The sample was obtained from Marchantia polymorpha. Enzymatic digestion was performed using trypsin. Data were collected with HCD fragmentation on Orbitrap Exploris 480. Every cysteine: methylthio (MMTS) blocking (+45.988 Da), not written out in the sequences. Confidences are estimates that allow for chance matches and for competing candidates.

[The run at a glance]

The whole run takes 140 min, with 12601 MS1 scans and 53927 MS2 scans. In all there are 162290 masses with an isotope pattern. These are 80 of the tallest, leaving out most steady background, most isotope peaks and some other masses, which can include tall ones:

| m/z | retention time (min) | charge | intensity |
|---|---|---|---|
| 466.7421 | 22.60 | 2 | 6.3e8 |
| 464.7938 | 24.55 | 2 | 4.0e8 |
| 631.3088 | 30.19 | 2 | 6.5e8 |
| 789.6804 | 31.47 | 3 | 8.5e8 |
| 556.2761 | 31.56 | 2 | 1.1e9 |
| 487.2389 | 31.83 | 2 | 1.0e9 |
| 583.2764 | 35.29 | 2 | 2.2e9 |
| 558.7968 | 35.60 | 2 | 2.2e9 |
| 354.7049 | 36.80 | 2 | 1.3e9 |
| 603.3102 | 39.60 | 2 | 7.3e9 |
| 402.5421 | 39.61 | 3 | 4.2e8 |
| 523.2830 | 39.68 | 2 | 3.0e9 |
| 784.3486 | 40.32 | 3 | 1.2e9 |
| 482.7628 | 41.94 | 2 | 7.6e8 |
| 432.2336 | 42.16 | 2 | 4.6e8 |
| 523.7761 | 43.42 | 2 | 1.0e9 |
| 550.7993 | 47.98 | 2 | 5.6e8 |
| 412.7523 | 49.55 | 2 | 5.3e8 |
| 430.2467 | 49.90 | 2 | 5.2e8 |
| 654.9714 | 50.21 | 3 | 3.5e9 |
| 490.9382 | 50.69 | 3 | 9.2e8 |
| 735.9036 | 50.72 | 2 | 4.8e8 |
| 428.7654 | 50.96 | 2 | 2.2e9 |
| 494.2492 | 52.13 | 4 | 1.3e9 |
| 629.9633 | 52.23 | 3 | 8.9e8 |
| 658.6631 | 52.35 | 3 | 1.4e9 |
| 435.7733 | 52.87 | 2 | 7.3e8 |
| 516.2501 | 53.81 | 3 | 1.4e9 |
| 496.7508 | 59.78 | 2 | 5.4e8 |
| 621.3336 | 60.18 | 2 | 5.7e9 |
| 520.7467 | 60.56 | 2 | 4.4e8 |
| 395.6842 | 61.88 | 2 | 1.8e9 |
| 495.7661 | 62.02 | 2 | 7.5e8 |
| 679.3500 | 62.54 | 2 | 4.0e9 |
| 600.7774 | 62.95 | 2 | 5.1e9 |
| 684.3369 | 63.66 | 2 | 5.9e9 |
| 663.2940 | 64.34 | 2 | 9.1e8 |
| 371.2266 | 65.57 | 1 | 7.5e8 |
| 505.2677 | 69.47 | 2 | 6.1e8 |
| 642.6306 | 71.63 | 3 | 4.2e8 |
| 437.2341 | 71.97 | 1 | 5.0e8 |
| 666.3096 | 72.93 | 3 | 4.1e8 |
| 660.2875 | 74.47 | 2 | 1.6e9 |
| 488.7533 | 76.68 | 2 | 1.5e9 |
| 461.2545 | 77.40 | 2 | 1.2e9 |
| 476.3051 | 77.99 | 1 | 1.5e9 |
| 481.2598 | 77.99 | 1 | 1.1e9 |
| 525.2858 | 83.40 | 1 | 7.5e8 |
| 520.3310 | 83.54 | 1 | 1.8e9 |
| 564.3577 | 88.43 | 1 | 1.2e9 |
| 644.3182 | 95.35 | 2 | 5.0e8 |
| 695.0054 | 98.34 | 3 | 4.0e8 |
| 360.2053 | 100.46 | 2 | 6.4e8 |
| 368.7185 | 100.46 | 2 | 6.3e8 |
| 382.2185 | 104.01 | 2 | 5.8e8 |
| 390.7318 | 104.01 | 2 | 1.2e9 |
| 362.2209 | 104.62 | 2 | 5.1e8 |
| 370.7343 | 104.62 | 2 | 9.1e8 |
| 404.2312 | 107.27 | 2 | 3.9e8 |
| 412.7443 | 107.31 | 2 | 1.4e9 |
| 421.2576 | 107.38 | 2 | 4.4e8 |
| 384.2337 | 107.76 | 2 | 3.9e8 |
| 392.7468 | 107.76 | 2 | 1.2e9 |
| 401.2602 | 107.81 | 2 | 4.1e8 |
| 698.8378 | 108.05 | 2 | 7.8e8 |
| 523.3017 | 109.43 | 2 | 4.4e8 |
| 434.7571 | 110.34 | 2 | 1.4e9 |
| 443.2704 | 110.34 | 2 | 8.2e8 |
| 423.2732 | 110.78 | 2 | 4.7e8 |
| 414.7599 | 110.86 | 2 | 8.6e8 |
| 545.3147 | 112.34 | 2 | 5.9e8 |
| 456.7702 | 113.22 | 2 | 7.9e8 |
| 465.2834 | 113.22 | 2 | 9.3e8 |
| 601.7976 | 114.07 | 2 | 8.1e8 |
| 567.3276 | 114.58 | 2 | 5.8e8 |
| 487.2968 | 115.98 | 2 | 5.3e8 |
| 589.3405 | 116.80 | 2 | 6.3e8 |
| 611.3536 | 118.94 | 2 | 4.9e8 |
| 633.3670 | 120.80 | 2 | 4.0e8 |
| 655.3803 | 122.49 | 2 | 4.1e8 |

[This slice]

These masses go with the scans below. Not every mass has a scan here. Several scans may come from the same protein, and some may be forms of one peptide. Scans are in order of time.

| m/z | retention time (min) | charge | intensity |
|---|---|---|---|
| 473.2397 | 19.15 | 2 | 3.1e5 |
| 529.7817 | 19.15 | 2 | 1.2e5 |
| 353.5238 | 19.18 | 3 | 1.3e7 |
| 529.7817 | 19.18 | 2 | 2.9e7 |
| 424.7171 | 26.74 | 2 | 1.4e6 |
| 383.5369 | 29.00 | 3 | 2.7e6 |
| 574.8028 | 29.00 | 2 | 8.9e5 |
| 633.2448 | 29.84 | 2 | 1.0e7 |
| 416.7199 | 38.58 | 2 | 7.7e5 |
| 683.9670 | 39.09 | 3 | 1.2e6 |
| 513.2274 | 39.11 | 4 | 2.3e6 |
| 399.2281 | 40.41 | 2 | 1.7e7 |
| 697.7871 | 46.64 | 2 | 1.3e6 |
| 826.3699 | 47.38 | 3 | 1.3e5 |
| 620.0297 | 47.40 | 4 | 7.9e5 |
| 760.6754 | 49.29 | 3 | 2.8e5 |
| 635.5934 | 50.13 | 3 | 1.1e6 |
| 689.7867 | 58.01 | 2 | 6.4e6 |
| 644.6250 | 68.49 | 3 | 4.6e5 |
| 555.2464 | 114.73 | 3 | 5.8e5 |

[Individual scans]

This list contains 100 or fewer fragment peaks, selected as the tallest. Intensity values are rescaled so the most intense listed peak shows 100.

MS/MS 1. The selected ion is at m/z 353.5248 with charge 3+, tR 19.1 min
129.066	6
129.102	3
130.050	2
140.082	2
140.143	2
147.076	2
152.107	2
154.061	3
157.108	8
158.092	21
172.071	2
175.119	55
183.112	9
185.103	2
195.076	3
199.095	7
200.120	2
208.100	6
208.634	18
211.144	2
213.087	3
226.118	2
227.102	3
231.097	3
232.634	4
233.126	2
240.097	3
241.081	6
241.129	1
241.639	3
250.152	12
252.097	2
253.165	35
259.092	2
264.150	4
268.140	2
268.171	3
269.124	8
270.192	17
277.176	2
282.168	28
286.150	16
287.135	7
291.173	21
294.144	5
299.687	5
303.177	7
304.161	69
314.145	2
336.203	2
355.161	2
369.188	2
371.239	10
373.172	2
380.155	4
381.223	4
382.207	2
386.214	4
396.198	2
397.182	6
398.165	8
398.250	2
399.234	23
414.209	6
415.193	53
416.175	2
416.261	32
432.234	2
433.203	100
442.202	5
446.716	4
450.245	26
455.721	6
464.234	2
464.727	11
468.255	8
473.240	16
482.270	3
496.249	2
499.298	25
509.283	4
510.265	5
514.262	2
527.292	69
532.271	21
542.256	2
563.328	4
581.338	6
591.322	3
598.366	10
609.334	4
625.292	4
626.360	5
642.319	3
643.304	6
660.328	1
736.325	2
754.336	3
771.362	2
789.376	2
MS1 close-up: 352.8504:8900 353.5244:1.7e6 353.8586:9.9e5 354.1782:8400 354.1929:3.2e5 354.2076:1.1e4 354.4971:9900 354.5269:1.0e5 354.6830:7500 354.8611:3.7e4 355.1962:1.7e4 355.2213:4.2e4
Peptide candidates:
#1 LREQVEER 99%
From: Nucleolar protein 56 (AXG93_2415s1090, A0A176VUP9)
Fragment matches: y1-H2O 157.108 | y1-NH3 158.092 | y1 175.119 | b3 2+ 200.120 | y3-H2O 2+ 208.100 | int EE-CO 231.097 | int EE-H2O 241.081 | b2-NH3 253.165 | int EE 259.092 | b4 2+ 264.150 | b2 270.192 | y2-H2O 286.150 | y2-NH3 287.135 | y2 304.161 | a3 371.239 | b3-H2O 381.223 | b3-NH3 382.207 | int REQ-H2O 396.198 | b3 399.234 | int REQ 414.209 | y3-H2O 415.193 | y3-NH3 416.175 | y3 433.203 | y7-H2O 2+ 464.234 | y7-NH3 2+ 464.727 | y7 2+ 473.240 | a4 499.298 | b4-H2O 509.283 | b4-NH3 510.265 | y4-H2O 514.262 | b4 527.292 | y4 532.271 | a5 598.366 | b5-NH3 609.334 | b5 626.360 | y5-H2O 642.319 | y5-NH3 643.304 | y5 660.328 | y6-H2O 771.362 | y6 789.376

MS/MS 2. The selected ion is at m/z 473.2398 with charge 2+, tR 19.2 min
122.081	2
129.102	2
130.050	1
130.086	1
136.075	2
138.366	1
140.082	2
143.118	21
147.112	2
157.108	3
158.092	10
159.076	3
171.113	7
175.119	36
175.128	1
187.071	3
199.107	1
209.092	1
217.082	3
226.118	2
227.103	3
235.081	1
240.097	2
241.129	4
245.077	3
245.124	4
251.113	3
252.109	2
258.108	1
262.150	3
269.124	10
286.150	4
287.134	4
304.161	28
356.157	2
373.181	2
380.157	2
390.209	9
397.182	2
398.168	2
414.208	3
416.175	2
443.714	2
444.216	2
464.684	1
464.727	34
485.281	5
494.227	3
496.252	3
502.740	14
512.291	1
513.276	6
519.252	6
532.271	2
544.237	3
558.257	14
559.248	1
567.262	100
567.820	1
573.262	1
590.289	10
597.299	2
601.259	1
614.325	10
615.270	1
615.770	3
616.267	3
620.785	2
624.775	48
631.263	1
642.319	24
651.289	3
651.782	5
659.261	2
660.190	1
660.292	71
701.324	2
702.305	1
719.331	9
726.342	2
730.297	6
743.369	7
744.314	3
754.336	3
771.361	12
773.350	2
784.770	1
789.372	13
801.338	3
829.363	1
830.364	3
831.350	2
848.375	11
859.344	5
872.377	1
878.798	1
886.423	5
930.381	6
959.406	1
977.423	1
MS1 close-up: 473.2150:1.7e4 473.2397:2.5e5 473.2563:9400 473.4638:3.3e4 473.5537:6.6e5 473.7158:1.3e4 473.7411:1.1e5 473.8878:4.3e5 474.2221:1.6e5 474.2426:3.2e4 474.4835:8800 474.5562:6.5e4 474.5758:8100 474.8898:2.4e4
Compared with scan 1, the neutral mass is about 113.09 Da lighter. The two peak together, so the shorter may have broken off the longer in the ion source. Recurring here: scan 1's y1, y2, y4 and y6. Moved by the same mass: scan 1's b3 to 286.150 (b2 here), b4 to 414.208 (b3 here), b5 to 513.276 (b4 here).
Peptide candidates:
#1 REQVEER 99%
From: Nucleolar protein 56 (AXG93_2415s1090, A0A176VUP9)
Fragment matches: y1-H2O 157.108 | y1-NH3 158.092 | y1 175.119 | b2-NH3 269.124 | b2 286.150 | y2-NH3 287.134 | y2 304.161 | b3-NH3 397.182 | b3 414.208 | y3-NH3 416.175 | precursor-NH3 2+ 464.727 | a4 485.281 | b4-NH3 496.252 | b4 513.276 | y4 532.271 | a5 614.325 | b5 642.319 | a6 743.369 | b6-NH3 754.336 | b6 771.361 | y6 789.372

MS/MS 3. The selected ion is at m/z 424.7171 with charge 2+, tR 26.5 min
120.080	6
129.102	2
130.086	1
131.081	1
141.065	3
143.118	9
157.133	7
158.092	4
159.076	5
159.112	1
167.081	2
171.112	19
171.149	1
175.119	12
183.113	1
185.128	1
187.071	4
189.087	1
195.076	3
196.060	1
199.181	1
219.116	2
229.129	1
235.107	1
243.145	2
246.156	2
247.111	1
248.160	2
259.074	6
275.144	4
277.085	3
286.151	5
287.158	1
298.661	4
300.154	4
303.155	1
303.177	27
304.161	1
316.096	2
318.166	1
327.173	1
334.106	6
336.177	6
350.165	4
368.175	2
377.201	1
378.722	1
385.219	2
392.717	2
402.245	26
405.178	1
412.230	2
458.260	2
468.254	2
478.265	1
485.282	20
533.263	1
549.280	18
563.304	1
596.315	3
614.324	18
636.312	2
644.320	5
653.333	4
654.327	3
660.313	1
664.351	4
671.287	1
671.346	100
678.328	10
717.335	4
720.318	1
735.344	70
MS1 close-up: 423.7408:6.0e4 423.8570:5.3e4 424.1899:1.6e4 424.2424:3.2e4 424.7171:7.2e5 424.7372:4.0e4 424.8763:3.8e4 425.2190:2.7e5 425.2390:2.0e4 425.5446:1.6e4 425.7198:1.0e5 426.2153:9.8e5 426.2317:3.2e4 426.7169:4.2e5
Peptide candidates:
#1 IGEM(+15.99)VGAR 99%
From: Nucleolar protein 56 (AXG93_2415s1090, A0A176VUP9)
Fragment matches: a2 143.118 | y1-NH3 158.092 | int GE-CO 159.076 | b2 171.112 | y1 175.119 | int GE 187.071 | int M(+15.99)V-CO 219.116 | y2-NH3 229.129 | y5-CH4SO 2+ 243.145 | y2 246.156 | int M(+15.99)V 247.111 | int EM(+15.99)-H2O 259.074 | y5 2+ 275.144 | int EM(+15.99) 277.085 | y3-NH3 286.151 | b3 300.154 | y3 303.177 | int GEM(+15.99)-H2O 316.096 | int GEM(+15.99) 334.106 | y7-CH4SO 2+ 336.177 | y7 2+ 368.175 | y4-NH3 385.219 | precursor-CH4SO 2+ 392.717 | y4 402.245 | y5-CH4SO 485.282 | y5 549.280 | y6-CH4SO 614.324 | y6-H2O 660.313 | y7-CH4SO 671.346 | y6 678.328 | y7-H2O 717.335 | y7 735.344

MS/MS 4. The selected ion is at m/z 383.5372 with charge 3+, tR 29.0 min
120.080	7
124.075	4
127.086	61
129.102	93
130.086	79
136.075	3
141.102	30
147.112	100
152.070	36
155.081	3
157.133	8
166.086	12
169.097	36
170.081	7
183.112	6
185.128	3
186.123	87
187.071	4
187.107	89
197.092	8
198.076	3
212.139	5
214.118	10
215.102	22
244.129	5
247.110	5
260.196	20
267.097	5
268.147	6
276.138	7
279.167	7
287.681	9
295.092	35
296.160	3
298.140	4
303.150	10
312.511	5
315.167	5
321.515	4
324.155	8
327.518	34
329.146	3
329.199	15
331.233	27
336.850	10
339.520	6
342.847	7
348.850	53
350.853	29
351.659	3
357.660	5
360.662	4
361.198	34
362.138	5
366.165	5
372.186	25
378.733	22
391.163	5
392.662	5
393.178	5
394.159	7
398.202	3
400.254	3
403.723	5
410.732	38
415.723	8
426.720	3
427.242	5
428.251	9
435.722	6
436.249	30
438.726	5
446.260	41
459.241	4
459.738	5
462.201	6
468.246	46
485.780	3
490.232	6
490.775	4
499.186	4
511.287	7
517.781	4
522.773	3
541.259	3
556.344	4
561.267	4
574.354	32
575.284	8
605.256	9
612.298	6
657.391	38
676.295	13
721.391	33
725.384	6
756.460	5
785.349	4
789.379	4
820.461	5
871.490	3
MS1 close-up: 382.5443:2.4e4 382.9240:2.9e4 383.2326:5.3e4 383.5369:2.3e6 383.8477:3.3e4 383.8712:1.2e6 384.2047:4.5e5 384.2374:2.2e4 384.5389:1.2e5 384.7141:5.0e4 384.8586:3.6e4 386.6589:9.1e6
Peptide candidates:
#1 NVDVM(+15.99)KDAIK 99%
From: Nucleolar protein 56 (AXG93_2415s1090, A0A176VUP9)
Fragment matches: y1-H2O 129.102 | y1-NH3 130.086 | y1 147.112 | a2 186.123 | b2-NH3 197.092 | b2 214.118 | y2 260.196 | y5-NH3 2+ 279.167 | y5 2+ 287.681 | int KDA 315.167 | b3 329.146 | y6-CH4SO 2+ 329.199 | y3 331.233 | y6 2+ 361.198 | int DVM(+15.99) 362.138 | y7-CH4SO 2+ 378.733 | int M(+15.99)KD 391.163 | y7 2+ 410.732 | y4-H2O 428.251 | y8-CH4SO 2+ 436.249 | y4 446.260 | y8-H2O 2+ 459.241 | int M(+15.99)KDA 462.201 | y8 2+ 468.246 | y9-CH4SO 2+ 485.780 | int DVM(+15.99)K 490.232 | y9 2+ 517.781 | y5-H2O 556.344 | y5 574.354 | y6-CH4SO 657.391 | y6 721.391 | y7-CH4SO 756.460 | y7 820.461 | y8-CH4SO 871.490

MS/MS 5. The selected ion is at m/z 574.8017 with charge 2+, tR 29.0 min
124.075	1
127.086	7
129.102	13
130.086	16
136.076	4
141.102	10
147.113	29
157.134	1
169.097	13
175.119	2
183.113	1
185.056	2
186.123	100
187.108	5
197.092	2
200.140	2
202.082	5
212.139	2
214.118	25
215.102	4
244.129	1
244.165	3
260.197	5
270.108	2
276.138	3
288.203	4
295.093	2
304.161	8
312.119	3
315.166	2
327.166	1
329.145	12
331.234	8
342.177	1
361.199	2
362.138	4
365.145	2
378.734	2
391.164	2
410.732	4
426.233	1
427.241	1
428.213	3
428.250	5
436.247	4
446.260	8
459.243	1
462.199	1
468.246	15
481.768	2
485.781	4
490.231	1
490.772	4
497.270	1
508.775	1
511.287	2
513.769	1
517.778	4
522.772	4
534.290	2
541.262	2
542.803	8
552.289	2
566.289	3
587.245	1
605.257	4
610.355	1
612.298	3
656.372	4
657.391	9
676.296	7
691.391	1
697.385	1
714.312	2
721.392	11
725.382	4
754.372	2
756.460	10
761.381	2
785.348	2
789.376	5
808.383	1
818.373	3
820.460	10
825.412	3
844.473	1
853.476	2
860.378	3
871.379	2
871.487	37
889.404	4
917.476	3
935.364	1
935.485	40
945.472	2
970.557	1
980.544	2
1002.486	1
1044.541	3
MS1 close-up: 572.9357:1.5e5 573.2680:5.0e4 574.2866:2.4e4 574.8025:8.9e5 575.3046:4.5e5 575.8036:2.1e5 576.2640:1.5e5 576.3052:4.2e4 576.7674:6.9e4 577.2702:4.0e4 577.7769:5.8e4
Same neutral mass as scan 4, in a different charge state and at about the same time. Recurring here: that scan's y3, y4, y6, y6 2+, y7, y7 2+, y8 2+ and y9 2+.
Peptide candidates:
#1 NVDVM(+15.99)KDAIK 99%
From: Nucleolar protein 56 (AXG93_2415s1090, A0A176VUP9)
Fragment matches: y1-H2O 129.102 | y1-NH3 130.086 | y1 147.113 | a2 186.123 | int VD-CO 187.108 | b2-NH3 197.092 | b2 214.118 | int VD 215.102 | int KD 244.129 | y2 260.197 | int M(+15.99)K 276.138 | b3-NH3 312.119 | int KDA 315.166 | b3 329.145 | y3 331.234 | y6 2+ 361.199 | int DVM(+15.99) 362.138 | y7-CH4SO 2+ 378.734 | int M(+15.99)KD 391.164 | y7 2+ 410.732 | b4 428.213 | y4-H2O 428.250 | y8-CH4SO 2+ 436.247 | y4 446.260 | y8-H2O 2+ 459.243 | int M(+15.99)KDA 462.199 | y8 2+ 468.246 | y9-CH4SO 2+ 485.781 | int DVM(+15.99)K 490.231 | y9-H2O 2+ 508.775 | y9 2+ 517.778 | precursor-CH4SO 2+ 542.803 | precursor-NH3 2+ 566.289 | y6-CH4SO 657.391 | y6 721.392 | b7-CH4SO 754.372 | y7-CH4SO 756.460 | b7 818.373 | y7 820.460 | b8-CH4SO 825.412 | y8-CH4SO 871.487 | b8 889.404 | y8-H2O 917.476 | y8 935.485 | y9-CH4SO 970.557 | b9 1002.486

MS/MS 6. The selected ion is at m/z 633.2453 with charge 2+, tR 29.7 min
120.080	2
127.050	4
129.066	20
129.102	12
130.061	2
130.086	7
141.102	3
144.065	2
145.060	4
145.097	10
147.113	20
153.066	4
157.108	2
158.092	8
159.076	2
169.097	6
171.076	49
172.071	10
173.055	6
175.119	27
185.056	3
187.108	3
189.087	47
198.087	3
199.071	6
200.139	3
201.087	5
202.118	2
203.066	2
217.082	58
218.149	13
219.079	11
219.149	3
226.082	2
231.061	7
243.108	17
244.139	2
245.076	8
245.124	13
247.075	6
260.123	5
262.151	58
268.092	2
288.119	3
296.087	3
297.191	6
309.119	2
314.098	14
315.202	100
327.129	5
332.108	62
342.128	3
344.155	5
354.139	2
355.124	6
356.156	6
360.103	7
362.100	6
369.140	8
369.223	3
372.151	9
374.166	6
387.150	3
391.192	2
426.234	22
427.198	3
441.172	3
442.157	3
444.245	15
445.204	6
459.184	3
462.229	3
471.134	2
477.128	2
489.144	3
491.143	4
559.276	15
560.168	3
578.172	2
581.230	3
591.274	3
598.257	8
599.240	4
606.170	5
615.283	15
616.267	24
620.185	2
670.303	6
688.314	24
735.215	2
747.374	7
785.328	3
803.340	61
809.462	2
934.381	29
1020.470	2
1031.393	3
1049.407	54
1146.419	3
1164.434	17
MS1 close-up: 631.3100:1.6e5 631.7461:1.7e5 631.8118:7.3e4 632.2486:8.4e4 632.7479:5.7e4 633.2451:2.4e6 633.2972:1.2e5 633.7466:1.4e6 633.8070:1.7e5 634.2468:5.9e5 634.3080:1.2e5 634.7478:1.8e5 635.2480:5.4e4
Peptide candidates:
#1 TDDMDEDEPAK 99%
From: Nucleolar protein 56 (AXG93_2415s1090, A0A176VUP9)
Fragment matches: y1-H2O 129.102 | y1-NH3 130.086 | int PA-CO 141.102 | y1 147.113 | int PA 169.097 | a2 189.087 | b2-H2O 199.071 | y2-H2O 200.139 | int DD-CO 203.066 | b2 217.082 | y2 218.149 | int DM-CO 219.079 | int DD 231.061 | int DE 245.076 | int DM 247.075 | y3-H2O 297.191 | b3-H2O 314.098 | y3 315.202 | b3 332.108 | int DEP 342.128 | int DED 360.103 | int DDM 362.100 | y4-H2O 426.234 | y4 444.245 | y8-NH3 2+ 459.184 | int DDMD 477.128 | int DEDE 489.144 | int DMDE 491.143 | y5 559.276 | b5-H2O 560.168 | b5 578.172 | y6-H2O 670.303 | y6 688.314 | y7-H2O 785.328 | y7 803.340 | y8 934.381 | y9-H2O 1031.393 | y9 1049.407 | y10-H2O 1146.419 | y10 1164.434

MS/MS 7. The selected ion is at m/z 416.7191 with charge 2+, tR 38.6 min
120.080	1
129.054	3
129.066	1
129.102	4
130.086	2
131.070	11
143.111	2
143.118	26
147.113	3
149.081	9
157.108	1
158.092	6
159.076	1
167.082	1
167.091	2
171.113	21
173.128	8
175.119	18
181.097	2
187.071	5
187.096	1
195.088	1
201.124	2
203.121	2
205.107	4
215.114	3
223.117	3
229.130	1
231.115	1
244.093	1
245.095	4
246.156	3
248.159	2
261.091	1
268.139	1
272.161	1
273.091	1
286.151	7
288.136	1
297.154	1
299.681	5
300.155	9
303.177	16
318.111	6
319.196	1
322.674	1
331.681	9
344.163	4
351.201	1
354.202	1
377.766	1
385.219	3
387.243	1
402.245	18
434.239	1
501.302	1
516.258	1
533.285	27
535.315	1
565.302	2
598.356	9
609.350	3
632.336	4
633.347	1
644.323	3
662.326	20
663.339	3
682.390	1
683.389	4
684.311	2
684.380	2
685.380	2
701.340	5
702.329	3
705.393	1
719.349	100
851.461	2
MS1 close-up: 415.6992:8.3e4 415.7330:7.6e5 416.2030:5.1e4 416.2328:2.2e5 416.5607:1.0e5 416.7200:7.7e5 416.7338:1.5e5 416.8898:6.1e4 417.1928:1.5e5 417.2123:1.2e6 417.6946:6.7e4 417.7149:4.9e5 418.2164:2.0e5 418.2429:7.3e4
Compared with scan 3, this peptide measures about 16.00 Da lighter. Shared peaks include scan 3's b2, b3, y1, y2, y3 and y4. Moved by the same mass: scan 3's y5 to 533.285, y6 to 662.326, y7 to 719.349.
Peptide candidates:
#1 IGEMVGAR 99%
From: Nucleolar protein 56 (AXG93_2415s1090, A0A176VUP9)
Fragment matches: int GA 129.066 | a2 143.118 | y1-H2O 157.108 | y1-NH3 158.092 | int GE-CO 159.076 | b2 171.113 | y1 175.119 | int GE 187.071 | int MV-CO 203.121 | y2-NH3 229.130 | int MV 231.115 | y2 246.156 | int EM 261.091 | a3 272.161 | y3-NH3 286.151 | int MVG 288.136 | b3 300.155 | y3 303.177 | int GEM 318.111 | y4-NH3 385.219 | y4 402.245 | y5-NH3 516.258 | y5 533.285 | y6-H2O 644.323 | y6 662.326 | y7-H2O 701.340 | y7-NH3 702.329 | y7 719.349

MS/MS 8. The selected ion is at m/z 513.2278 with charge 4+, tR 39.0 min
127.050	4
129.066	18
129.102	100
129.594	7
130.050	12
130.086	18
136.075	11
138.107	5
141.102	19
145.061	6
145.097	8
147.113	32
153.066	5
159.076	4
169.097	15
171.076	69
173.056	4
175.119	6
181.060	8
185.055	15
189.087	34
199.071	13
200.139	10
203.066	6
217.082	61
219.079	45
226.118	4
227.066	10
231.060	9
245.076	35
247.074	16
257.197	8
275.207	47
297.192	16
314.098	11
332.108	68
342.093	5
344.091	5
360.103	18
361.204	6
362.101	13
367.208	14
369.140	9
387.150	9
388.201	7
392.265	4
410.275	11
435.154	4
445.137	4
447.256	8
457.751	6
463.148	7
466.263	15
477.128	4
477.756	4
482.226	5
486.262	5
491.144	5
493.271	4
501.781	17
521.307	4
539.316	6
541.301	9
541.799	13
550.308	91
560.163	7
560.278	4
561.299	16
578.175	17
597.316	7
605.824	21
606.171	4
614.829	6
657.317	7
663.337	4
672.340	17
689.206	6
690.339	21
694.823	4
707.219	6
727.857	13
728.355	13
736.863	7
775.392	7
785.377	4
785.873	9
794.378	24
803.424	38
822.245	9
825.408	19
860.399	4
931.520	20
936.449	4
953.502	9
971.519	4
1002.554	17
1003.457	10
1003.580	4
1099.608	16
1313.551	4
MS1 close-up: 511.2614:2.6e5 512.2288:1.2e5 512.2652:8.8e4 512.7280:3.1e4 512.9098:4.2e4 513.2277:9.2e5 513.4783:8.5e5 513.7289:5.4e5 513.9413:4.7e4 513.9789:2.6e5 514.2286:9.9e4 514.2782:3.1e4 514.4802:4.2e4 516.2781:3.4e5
Compared with scan 6, this peptide measures about 784.41 Da heavier. The peaks in common include scan 6's b2, b3, b5 and y1. Shifted by that mass: that scan's y2 to 1002.554 (y9 here), y3 to 1099.608 (y10 here).
Peptide candidates:
#1 TDDMDEDEPAKLENGDKK 99%
From: Nucleolar protein 56 (AXG93_2415s1090, A0A176VUP9)
Fragment matches: y1-H2O 129.102 | y2-NH3 2+ 129.594 | y1-NH3 130.086 | y2 2+ 138.107 | int PA-CO 141.102 | int GD-CO 145.061 | y1 147.113 | int PA 169.097 | int GD 173.056 | a2 189.087 | b2-H2O 199.071 | int AK 200.139 | int DD-CO 203.066 | b2 217.082 | int DM-CO 219.079 | int DE-H2O 227.066 | int DD 231.060 | int DE 245.076 | int DM 247.074 | y2-H2O 257.197 | y2 275.207 | int PAK 297.192 | b3-H2O 314.098 | b3 332.108 | int DED-H2O 342.093 | int DED 360.103 | int DDM 362.101 | y10 3+ 367.208 | int PAKL 410.275 | a4 435.154 | b4-H2O 445.137 | y4 447.256 | y8-NH3 2+ 457.751 | b4 463.148 | y8 2+ 466.263 | int DDMD 477.128 | int DMDE 491.144 | y9-NH3 2+ 493.271 | y9 2+ 501.781 | int PAKLE 539.316 | y10-H2O 2+ 541.301 | y10-NH3 2+ 541.799 | y10 2+ 550.308 | b5-H2O 560.163 | y5 561.299 | b5 578.175 | y11-H2O 2+ 605.824 | y11 2+ 614.829 | y12-H2O 2+ 663.337 | y12 2+ 672.340 | b6-H2O 689.206 | y6 690.339 | b6 707.219 | y13-H2O 2+ 727.857 | y13-NH3 2+ 728.355 | y13 2+ 736.863 | y14-H2O 2+ 785.377 | y14 2+ 794.378 | y7 803.424 | b7 822.245 | y8 931.520 | y9 1002.554 | y10 1099.608

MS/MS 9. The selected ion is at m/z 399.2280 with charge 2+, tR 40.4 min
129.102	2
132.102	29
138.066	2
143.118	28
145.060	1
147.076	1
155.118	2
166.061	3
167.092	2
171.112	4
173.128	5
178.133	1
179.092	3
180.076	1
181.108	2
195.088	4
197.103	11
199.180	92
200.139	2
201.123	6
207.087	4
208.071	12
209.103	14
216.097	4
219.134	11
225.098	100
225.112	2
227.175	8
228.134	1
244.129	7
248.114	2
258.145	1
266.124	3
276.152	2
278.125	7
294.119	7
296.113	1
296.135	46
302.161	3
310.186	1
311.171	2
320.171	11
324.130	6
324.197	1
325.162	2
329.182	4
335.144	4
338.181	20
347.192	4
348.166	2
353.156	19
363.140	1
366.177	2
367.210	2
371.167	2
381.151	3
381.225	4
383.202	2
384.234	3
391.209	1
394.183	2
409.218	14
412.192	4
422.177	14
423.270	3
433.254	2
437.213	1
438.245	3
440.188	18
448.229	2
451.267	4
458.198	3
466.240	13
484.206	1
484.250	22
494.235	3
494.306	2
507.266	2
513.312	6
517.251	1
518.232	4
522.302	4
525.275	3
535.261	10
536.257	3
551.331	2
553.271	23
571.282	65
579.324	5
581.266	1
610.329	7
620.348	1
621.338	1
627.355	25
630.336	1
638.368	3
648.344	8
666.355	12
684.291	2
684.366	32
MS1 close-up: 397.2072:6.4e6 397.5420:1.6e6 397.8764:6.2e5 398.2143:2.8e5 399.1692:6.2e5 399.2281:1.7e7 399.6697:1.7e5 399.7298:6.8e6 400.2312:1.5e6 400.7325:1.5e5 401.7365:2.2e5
Peptide candidates:
#1 LISHAGSL 99%
From: Nucleolar protein 56 (AXG93_2415s1090, A0A176VUP9)
Fragment matches: y1 132.102 | int GS 145.060 | int HA-CO 181.108 | int SH-CO 197.103 | a2 199.180 | y2-H2O 201.123 | int SH-H2O 207.087 | int HA 209.103 | int AGS 216.097 | y2 219.134 | int SH 225.098 | b2 227.175 | y3-H2O 258.145 | int HAG 266.124 | y3 276.152 | int SHA-H2O 278.125 | int SHA 296.135 | int ISH-H2O 320.171 | y4-H2O 329.182 | int ISH 338.181 | y4 347.192 | int SHAG 353.156 | int ISHA 409.218 | a4 423.270 | b4-H2O 433.254 | b4 451.267 | y5-H2O 466.240 | y5 484.250 | a5 494.306 | b5 522.302 | a6 551.331 | y6-H2O 553.271 | y6 571.282 | b6 579.324 | b7-H2O 648.344 | b7 666.355 | y7 684.366

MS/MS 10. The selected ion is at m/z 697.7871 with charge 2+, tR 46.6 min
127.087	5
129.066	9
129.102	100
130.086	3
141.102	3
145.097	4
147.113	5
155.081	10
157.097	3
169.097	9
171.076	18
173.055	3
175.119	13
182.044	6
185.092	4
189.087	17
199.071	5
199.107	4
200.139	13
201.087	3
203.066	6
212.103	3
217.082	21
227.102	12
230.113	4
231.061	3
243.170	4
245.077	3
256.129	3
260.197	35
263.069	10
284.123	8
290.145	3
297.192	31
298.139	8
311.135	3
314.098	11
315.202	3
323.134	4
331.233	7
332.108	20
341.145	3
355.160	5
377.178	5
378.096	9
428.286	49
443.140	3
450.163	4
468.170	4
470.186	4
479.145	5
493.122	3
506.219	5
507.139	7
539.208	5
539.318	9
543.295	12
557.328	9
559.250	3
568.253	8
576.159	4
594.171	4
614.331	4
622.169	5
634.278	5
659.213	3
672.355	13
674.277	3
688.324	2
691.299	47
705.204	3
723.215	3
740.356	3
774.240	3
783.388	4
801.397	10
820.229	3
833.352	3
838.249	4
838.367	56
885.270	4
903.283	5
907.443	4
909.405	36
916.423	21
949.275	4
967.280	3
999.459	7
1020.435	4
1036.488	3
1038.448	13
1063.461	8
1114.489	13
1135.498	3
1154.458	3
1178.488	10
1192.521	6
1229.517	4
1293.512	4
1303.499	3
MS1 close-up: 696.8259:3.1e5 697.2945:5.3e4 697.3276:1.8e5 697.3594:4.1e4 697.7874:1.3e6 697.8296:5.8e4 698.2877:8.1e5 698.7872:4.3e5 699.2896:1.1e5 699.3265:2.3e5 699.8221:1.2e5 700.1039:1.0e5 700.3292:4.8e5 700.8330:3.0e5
Relative to scan 6, the neutral mass is about 129.08 Da heavier. The peaks in common include that scan's b2 and b3. Moved by the same mass: scan 6's y8 to 1063.461 (y9 here), y9 to 1178.488 (y10 here), y10 to 1293.512 (y11 here).
Peptide candidates:
#1 TDDM(+15.99)DEDEPAKL 99%
From: Nucleolar protein 56 (AXG93_2415s1090, A0A176VUP9)
Fragment matches: a2 189.087 | b2-H2O 199.071 | b2 217.082 | y2-NH3 243.170 | y2 260.197 | int PAK 297.192 | int EPA 298.139 | b3-H2O 314.098 | y3 331.233 | b3 332.108 | int DDM(+15.99) 378.096 | y4 428.286 | b4 479.145 | int DDM(+15.99)D 493.122 | int DM(+15.99)DE 507.139 | y5-H2O 539.318 | y5 557.328 | b5-H2O 576.159 | b5 594.171 | b6-CH4SO 659.213 | y6 672.355 | b6-H2O 705.204 | b6 723.215 | b7-CH4SO 774.240 | y7-H2O 783.388 | y7 801.397 | b7-H2O 820.229 | b8-CH4SO 903.283 | y8 916.423 | b8-H2O 949.275 | b8 967.280 | y9-CH4SO 999.459 | y9 1063.461 | y10-CH4SO 1114.489 | y10 1178.488 | y11-CH4SO 1229.517 | y11 1293.512

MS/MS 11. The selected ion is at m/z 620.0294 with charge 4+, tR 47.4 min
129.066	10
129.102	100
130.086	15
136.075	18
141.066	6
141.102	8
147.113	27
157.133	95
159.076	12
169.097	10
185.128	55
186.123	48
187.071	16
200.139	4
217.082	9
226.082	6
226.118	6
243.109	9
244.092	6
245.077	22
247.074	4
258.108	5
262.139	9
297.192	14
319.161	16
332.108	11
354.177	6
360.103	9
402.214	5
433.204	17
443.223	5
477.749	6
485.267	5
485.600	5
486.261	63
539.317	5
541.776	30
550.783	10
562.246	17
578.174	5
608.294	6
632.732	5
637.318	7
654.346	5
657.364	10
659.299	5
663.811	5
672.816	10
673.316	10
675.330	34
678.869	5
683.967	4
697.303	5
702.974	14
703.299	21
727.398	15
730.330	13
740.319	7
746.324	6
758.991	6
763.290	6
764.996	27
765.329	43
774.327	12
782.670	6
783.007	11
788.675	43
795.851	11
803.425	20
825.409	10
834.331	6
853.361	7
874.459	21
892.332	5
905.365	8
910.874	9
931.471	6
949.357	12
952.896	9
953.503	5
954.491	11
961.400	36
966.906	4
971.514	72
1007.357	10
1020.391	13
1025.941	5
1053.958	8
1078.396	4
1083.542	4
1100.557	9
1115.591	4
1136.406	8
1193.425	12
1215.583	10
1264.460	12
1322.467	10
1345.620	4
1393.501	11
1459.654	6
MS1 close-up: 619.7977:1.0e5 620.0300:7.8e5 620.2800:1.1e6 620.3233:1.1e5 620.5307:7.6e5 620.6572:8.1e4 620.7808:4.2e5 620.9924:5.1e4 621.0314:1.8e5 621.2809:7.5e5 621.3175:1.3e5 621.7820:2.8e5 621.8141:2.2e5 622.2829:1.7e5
Peptide candidates:
#1 IAGEGKTDDMDEDEPAKLENGDK 99%
From: Nucleolar protein 56 (AXG93_2415s1090, A0A176VUP9)
Fragment matches: int AG 129.066 | y1-H2O 129.102 | y1-NH3 130.086 | int PA-CO 141.102 | y1 147.113 | a2 157.133 | int GE-CO 159.076 | int PA 169.097 | b2 185.128 | int GK 186.123 | int GE 187.071 | int AK 200.139 | int TD 217.082 | int EN-H2O 226.082 | int EN 244.092 | int DE 245.077 | int DM 247.074 | int AGE 258.108 | y2 262.139 | int PAK 297.192 | y3 319.161 | int TDD 332.108 | int DED 360.103 | y7 2+ 402.214 | y4 433.204 | y9-NH3 2+ 477.749 | int KLEN 485.267 | y9 2+ 486.261 | int PAKLE 539.317 | y10-H2O 2+ 541.776 | y10 2+ 550.783 | y5 562.246 | y11 2+ 608.294 | y12-H2O 2+ 663.811 | y12 2+ 672.816 | y12 2+ iso1 673.316 | y6 675.330 | y18 3+ 683.967 | y19 3+ 702.974 | y13 2+ 730.330 | y21 3+ 764.996 | y21 3+ iso1 765.329 | y22 3+ 788.675 | y14 2+ 795.851 | y7 803.425 | y15 2+ 853.361 | y8 874.459 | y16 2+ 910.874 | y9-H2O 953.503 | y9-NH3 954.491 | y17 2+ 961.400 | y9 971.514 | y19 2+ 1053.958 | y10 1100.557 | y11 1215.583 | y13 1459.654

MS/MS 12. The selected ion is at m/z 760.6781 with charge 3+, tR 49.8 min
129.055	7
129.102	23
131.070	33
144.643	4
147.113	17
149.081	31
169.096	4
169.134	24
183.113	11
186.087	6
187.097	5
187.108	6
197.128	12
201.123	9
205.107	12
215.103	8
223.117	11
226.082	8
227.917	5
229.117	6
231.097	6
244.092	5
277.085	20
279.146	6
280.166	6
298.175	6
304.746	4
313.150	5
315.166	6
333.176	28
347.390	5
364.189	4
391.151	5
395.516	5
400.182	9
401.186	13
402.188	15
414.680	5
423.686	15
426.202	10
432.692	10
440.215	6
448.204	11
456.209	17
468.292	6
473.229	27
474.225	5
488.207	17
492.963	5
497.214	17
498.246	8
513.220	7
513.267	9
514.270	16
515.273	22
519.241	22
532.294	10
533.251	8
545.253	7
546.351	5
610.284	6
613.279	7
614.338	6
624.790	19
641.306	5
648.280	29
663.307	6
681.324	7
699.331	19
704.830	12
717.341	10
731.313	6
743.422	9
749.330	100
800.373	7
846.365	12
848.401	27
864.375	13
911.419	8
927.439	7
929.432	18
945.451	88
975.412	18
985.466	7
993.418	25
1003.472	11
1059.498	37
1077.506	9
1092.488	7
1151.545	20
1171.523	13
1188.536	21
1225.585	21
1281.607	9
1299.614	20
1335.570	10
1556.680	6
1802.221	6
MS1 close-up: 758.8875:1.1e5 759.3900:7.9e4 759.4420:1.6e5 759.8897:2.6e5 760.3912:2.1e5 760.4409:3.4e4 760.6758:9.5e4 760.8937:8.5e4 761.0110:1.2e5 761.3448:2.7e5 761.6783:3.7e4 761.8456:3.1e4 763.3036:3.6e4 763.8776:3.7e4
Peptide candidates:
#1 EGKETTAM(+15.99)EVENPVTEADGEK 99%
From: Nucleolar protein 56 (AXG93_2415s1090, A0A176VUP9)
Fragment matches: y1-H2O 129.102 | y1 147.113 | b3-H2O 2+ 149.081 | int PV-CO 169.134 | int VT-H2O 183.113 | int PV 197.128 | int VT 201.123 | int EN-H2O 226.082 | int EV 229.117 | int ET 231.097 | int EN 244.092 | int M(+15.99)E 277.085 | int PVT-H2O 280.166 | int PVT 298.175 | b3 315.166 | y3 333.176 | b8-H2O 2+ 423.686 | b4-H2O 426.202 | b8 2+ 432.692 | int VENP 440.215 | y4 448.204 | y9 2+ 473.229 | b9-H2O 2+ 488.207 | b9 2+ 497.214 | y5 519.241 | b5 545.253 | int PVTEAD 613.279 | y6 648.280 | b7-H2O 699.331 | b7 717.341 | y7-H2O 731.313 | y7 749.330 | b8-CH4SO 800.373 | b8-H2O 846.365 | y8 848.401 | b8 864.375 | y9-H2O 927.439 | y9 945.451 | b9-H2O 975.412 | b9 993.418 | y10 1059.498 | b10 1092.488 | y11 1188.536 | b12 1335.570

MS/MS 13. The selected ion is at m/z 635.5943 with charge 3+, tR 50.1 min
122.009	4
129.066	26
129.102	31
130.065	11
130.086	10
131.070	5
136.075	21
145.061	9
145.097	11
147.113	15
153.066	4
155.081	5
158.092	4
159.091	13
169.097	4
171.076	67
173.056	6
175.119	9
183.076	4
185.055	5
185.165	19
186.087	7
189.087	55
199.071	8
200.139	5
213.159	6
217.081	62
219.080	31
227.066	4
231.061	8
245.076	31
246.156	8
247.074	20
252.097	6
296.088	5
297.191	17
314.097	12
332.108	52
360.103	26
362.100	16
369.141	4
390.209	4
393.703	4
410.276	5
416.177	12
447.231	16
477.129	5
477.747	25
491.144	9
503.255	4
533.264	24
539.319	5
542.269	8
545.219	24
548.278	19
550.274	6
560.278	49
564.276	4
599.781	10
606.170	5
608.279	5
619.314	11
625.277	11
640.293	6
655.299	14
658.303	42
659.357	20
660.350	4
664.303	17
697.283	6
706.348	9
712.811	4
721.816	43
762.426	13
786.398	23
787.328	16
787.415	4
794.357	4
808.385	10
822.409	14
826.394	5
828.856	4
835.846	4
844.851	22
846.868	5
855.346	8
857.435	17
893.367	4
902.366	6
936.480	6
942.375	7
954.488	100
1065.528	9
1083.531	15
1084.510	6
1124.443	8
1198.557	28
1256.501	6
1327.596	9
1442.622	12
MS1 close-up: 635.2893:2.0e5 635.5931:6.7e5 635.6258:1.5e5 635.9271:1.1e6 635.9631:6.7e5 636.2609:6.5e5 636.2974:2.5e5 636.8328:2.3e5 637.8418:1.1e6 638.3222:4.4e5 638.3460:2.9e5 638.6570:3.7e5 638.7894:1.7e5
Against scan 8, the neutral mass is about 145.12 Da lighter. Recurring here: scan 8's b2, b3 and y1. Moved by the same mass, divided by the ion's charge: scan 8's y5 to 416.177 (y4 here), y6 to 545.219 (y5 here), y7 to 658.303 (y6 here), y8 to 786.398 (y7 here), y8 2+ to 393.703 (y7 2+ here).
Peptide candidates:
#1 TDDMDEDEPAKLEN(-17.03)GDK 70%
From: Nucleolar protein 56 (AXG93_2415s1090, A0A176VUP9), if the peptide is right
Fragment matches: y1-H2O 129.102 | y1-NH3 130.086 | int GD-CO 145.061 | y1 147.113 | int PA 169.097 | int GD 173.056 | a2 189.087 | b2-H2O 199.071 | int AK 200.139 | b2 217.081 | int DM-CO 219.080 | int EN(-17.03) 227.066 | int DD 231.061 | int DE 245.076 | int DM 247.074 | int PAK 297.191 | b3-H2O 314.097 | b3 332.108 | int DED 360.103 | int DDM 362.100 | y7 2+ 393.703 | int PAKL 410.276 | y4 416.177 | int DDMD 477.129 | y9 2+ 477.747 | int DMDE 491.144 | y10-H2O 2+ 533.264 | int PAKLE 539.319 | y10 2+ 542.269 | y5 545.219 | y11 2+ 599.781 | y6-H2O 640.293 | y12-H2O 2+ 655.299 | y6 658.303 | y12 2+ 664.303 | y13-H2O 2+ 712.811 | y13 2+ 721.816 | y7 786.398 | y15-H2O 2+ 835.846 | y15 2+ 844.851 | y8 857.435 | y16 2+ 902.366 | y9-H2O 936.480 | y9 954.488 | y10-H2O 1065.528 | y10 1083.531 | y11 1198.557 | y12 1327.596 | y13 1442.622

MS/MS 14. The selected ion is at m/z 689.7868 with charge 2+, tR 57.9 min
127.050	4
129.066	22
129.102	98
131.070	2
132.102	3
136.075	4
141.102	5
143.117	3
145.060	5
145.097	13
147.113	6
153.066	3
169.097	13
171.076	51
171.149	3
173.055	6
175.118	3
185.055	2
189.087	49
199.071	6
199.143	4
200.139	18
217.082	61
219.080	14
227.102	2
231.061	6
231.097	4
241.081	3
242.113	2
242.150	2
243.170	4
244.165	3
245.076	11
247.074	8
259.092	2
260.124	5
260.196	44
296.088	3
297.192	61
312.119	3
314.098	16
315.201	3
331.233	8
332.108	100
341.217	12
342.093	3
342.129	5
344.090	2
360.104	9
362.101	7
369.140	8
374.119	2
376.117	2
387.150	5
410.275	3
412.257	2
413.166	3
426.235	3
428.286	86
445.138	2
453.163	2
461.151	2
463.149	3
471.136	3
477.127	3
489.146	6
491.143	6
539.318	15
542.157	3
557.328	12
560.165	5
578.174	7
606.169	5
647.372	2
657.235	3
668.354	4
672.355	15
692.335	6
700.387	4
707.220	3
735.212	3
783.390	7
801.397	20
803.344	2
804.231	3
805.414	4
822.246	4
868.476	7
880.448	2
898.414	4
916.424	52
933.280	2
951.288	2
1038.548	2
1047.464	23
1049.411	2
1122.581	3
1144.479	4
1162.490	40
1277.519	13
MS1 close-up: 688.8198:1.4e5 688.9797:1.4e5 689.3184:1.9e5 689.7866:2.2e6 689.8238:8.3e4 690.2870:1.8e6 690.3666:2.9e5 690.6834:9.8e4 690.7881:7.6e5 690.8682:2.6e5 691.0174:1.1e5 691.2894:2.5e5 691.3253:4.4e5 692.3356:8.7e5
Relative to scan 10, the neutral mass is about 16.00 Da lighter. The peaks in common include scan 10's b3, y2, y3, y4, y5, y6, y7 and y8. Shifted by that mass: that scan's b4 to 463.149, b5 to 578.174, b6 to 707.220, b8 to 951.288, y9 to 1047.464.
Peptide candidates:
#1 TDDMDEDEPAKL 99%
From: Nucleolar protein 56 (AXG93_2415s1090, A0A176VUP9)
Fragment matches: y1 132.102 | int PA-CO 141.102 | int PA 169.097 | a2 189.087 | b2-H2O 199.071 | int AK 200.139 | b2 217.082 | int DM-CO 219.080 | int EP 227.102 | int DD 231.061 | y2-NH3 243.170 | int DE 245.076 | int DM 247.074 | y2 260.196 | int PAK 297.192 | b3-H2O 314.098 | y3 331.233 | b3 332.108 | int DED-H2O 342.093 | int DEP 342.129 | int DED 360.104 | int DDM 362.101 | int EDE 374.119 | int MDE 376.117 | y4-H2O 410.275 | int DEPA 413.166 | int EPAK 426.235 | y4 428.286 | b4-H2O 445.138 | b4 463.149 | int DDMD 477.127 | int DEDE 489.146 | int DMDE 491.143 | y5-H2O 539.318 | y5 557.328 | b5-H2O 560.165 | b5 578.174 | y6 672.355 | b6 707.220 | y7-H2O 783.390 | y7 801.397 | b7-H2O 804.231 | b7 822.246 | y8-H2O 898.414 | y8 916.424 | b8-H2O 933.280 | b8 951.288 | y9 1047.464 | y10-H2O 1144.479 | y10 1162.490 | y11 1277.519

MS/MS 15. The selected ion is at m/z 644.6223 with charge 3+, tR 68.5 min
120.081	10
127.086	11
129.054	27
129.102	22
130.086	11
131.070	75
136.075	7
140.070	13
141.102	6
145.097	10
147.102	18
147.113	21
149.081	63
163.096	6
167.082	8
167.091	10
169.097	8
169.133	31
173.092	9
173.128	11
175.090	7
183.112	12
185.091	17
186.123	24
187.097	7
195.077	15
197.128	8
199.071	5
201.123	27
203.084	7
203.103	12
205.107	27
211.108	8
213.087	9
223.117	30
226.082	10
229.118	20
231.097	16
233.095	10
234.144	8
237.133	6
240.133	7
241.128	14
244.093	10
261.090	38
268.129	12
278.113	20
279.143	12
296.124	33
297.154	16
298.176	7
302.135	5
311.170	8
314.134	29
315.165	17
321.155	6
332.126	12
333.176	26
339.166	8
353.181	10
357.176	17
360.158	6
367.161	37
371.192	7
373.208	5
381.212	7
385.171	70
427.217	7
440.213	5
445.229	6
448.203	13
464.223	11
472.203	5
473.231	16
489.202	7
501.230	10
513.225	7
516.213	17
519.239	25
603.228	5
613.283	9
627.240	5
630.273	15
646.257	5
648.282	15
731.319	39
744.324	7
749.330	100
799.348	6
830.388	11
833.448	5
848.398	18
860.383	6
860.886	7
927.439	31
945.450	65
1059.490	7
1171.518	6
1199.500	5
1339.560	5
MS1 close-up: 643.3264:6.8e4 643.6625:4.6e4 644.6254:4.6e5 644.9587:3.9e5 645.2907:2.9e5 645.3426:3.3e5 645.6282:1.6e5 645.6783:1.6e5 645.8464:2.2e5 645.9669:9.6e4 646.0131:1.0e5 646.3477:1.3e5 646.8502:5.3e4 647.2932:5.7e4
Peptide candidates:
#1 ET(-18.01)TAMEVENPVTEADGEK 40%
#2 ETT(-18.01)AMEVENPVTEADGEK 35%
#3 E(-18.01)TTAMEVENPVTEADGEK 15%
Positional isomers that this scan does not fully resolve.
From: Nucleolar protein 56 (AXG93_2415s1090, A0A176VUP9)
Fragment matches, assuming the first: y1-H2O 129.102 | y1-NH3 130.086 | int TA-CO 145.097 | y1 147.113 | y3 2+ 167.091 | int PV-CO 169.133 | int TA 173.092 | int VT-CO 173.128 | int AM-CO 175.090 | int VT-H2O 183.112 | a2 185.091 | b2-H2O 195.077 | int PV 197.128 | int VT 201.123 | int AM 203.084 | int TE-CO 203.103 | int EV-H2O 211.108 | b2 213.087 | int EN-H2O 226.082 | int EV 229.118 | int TE 231.097 | int ME-CO 233.095 | int EN 244.093 | int ME 261.090 | b3-H2O 296.124 | int PVT 298.176 | int TEA 302.135 | int NPV 311.170 | b3 314.134 | y3-H2O 315.165 | int AME 332.126 | y3 333.176 | a4 357.176 | int MEV 360.158 | b4-H2O 367.161 | b4 385.171 | int PVTE 427.217 | int VENP 440.213 | y4 448.203 | y9-H2O 2+ 464.223 | int EVEN 472.203 | y9 2+ 473.231 | int MEVE 489.202 | y5-H2O 501.230 | b5 516.213 | y5 519.239 | int PVTEAD 613.283 | b6-H2O 627.240 | y6-H2O 630.273 | y6 648.282 | y7-H2O 731.319 | b7 744.324 | y7 749.330 | y8-H2O 830.388 | y8 848.398 | y16 2+ 860.383 | y16 2+ iso1 860.886 | y9-H2O 927.439 | y9 945.450 | y10 1059.490 | y11-NH3 1171.518

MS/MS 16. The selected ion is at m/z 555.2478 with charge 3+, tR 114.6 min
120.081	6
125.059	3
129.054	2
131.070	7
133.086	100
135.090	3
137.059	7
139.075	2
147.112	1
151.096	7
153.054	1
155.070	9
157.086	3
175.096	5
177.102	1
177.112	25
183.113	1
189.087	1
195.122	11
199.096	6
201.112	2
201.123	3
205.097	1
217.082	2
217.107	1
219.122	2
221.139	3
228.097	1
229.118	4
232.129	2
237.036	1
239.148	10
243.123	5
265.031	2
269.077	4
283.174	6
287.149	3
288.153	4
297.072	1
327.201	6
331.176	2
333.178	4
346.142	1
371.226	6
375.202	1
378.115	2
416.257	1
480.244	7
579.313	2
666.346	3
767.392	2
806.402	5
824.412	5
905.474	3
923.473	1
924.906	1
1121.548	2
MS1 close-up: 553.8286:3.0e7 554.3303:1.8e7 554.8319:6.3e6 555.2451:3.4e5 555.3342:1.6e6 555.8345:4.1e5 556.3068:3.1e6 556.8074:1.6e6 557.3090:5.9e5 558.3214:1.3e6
Peptide candidates:
#1 IDCFSEVGTSVFGEK 99%
From: Nucleolar protein 56 (AXG93_2415s1090, A0A176VUP9)
Fragment matches: imm F 120.081 | y1 147.112 | a2 201.123 | b2 229.118 | y3 333.178 | b3 378.115 | y4 480.244 | y5 579.313 | y6 666.346 | y7 767.392 | y8-H2O 806.402 | y8 824.412 | y9-H2O 905.474 | y9 923.473 | y11-H2O 1121.548

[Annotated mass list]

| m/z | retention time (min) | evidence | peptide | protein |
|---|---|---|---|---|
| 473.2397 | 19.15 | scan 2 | REQVEER | Nucleolar protein 56 (A0A176VUP9) |
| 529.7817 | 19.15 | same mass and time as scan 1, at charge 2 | LREQVEER | Nucleolar protein 56 (A0A176VUP9) |
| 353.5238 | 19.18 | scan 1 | LREQVEER | Nucleolar protein 56 (A0A176VUP9) |
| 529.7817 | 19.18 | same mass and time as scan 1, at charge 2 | LREQVEER | Nucleolar protein 56 (A0A176VUP9) |
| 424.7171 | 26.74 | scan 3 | IGEM(+15.99)VGAR | Nucleolar protein 56 (A0A176VUP9) |
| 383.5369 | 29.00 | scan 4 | NVDVM(+15.99)KDAIK | Nucleolar protein 56 (A0A176VUP9) |
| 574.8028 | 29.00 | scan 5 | NVDVM(+15.99)KDAIK | Nucleolar protein 56 (A0A176VUP9) |
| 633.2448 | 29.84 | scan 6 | TDDMDEDEPAK | Nucleolar protein 56 (A0A176VUP9) |
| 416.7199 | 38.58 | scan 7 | IGEMVGAR | Nucleolar protein 56 (A0A176VUP9) |
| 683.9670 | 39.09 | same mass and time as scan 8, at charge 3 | TDDMDEDEPAKLENGDKK | Nucleolar protein 56 (A0A176VUP9) |
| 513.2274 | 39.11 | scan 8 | TDDMDEDEPAKLENGDKK | Nucleolar protein 56 (A0A176VUP9) |
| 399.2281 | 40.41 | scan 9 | LISHAGSL | Nucleolar protein 56 (A0A176VUP9) |
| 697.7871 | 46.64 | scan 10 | TDDM(+15.99)DEDEPAKL | Nucleolar protein 56 (A0A176VUP9) |
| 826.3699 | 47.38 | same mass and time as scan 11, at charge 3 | IAGEGKTDDMDEDEPAKLENGDK | Nucleolar protein 56 (A0A176VUP9) |
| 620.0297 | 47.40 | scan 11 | IAGEGKTDDMDEDEPAKLENGDK | Nucleolar protein 56 (A0A176VUP9) |
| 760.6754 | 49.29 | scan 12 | EGKETTAM(+15.99)EVENPVTEADGEK | Nucleolar protein 56 (A0A176VUP9) |
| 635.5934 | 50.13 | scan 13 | TDDMDEDEPAKLEN(-17.03)GDK (uncertain) | Nucleolar protein 56 (A0A176VUP9), if the peptide is right |
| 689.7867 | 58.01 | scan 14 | TDDMDEDEPAKL | Nucleolar protein 56 (A0A176VUP9) |
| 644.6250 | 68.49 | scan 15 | ET(-18.01)TAMEVENPVTEADGEK (site uncertain) | Nucleolar protein 56 (A0A176VUP9) |
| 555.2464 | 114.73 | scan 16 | IDCFSEVGTSVFGEK | Nucleolar protein 56 (A0A176VUP9) |

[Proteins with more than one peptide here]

- Scans 1, 2, 3, 4, 5, 6, 7, 8, 9, 10, 11, 12, 14, 15 and 16: 12 peptides of Nucleolar protein 56 (AXG93_2415s1090, A0A176VUP9). These scans cover residues 347-362, 429-451, 464-497 and 503-523 of its 618 residues. Scan 13 may belong here too.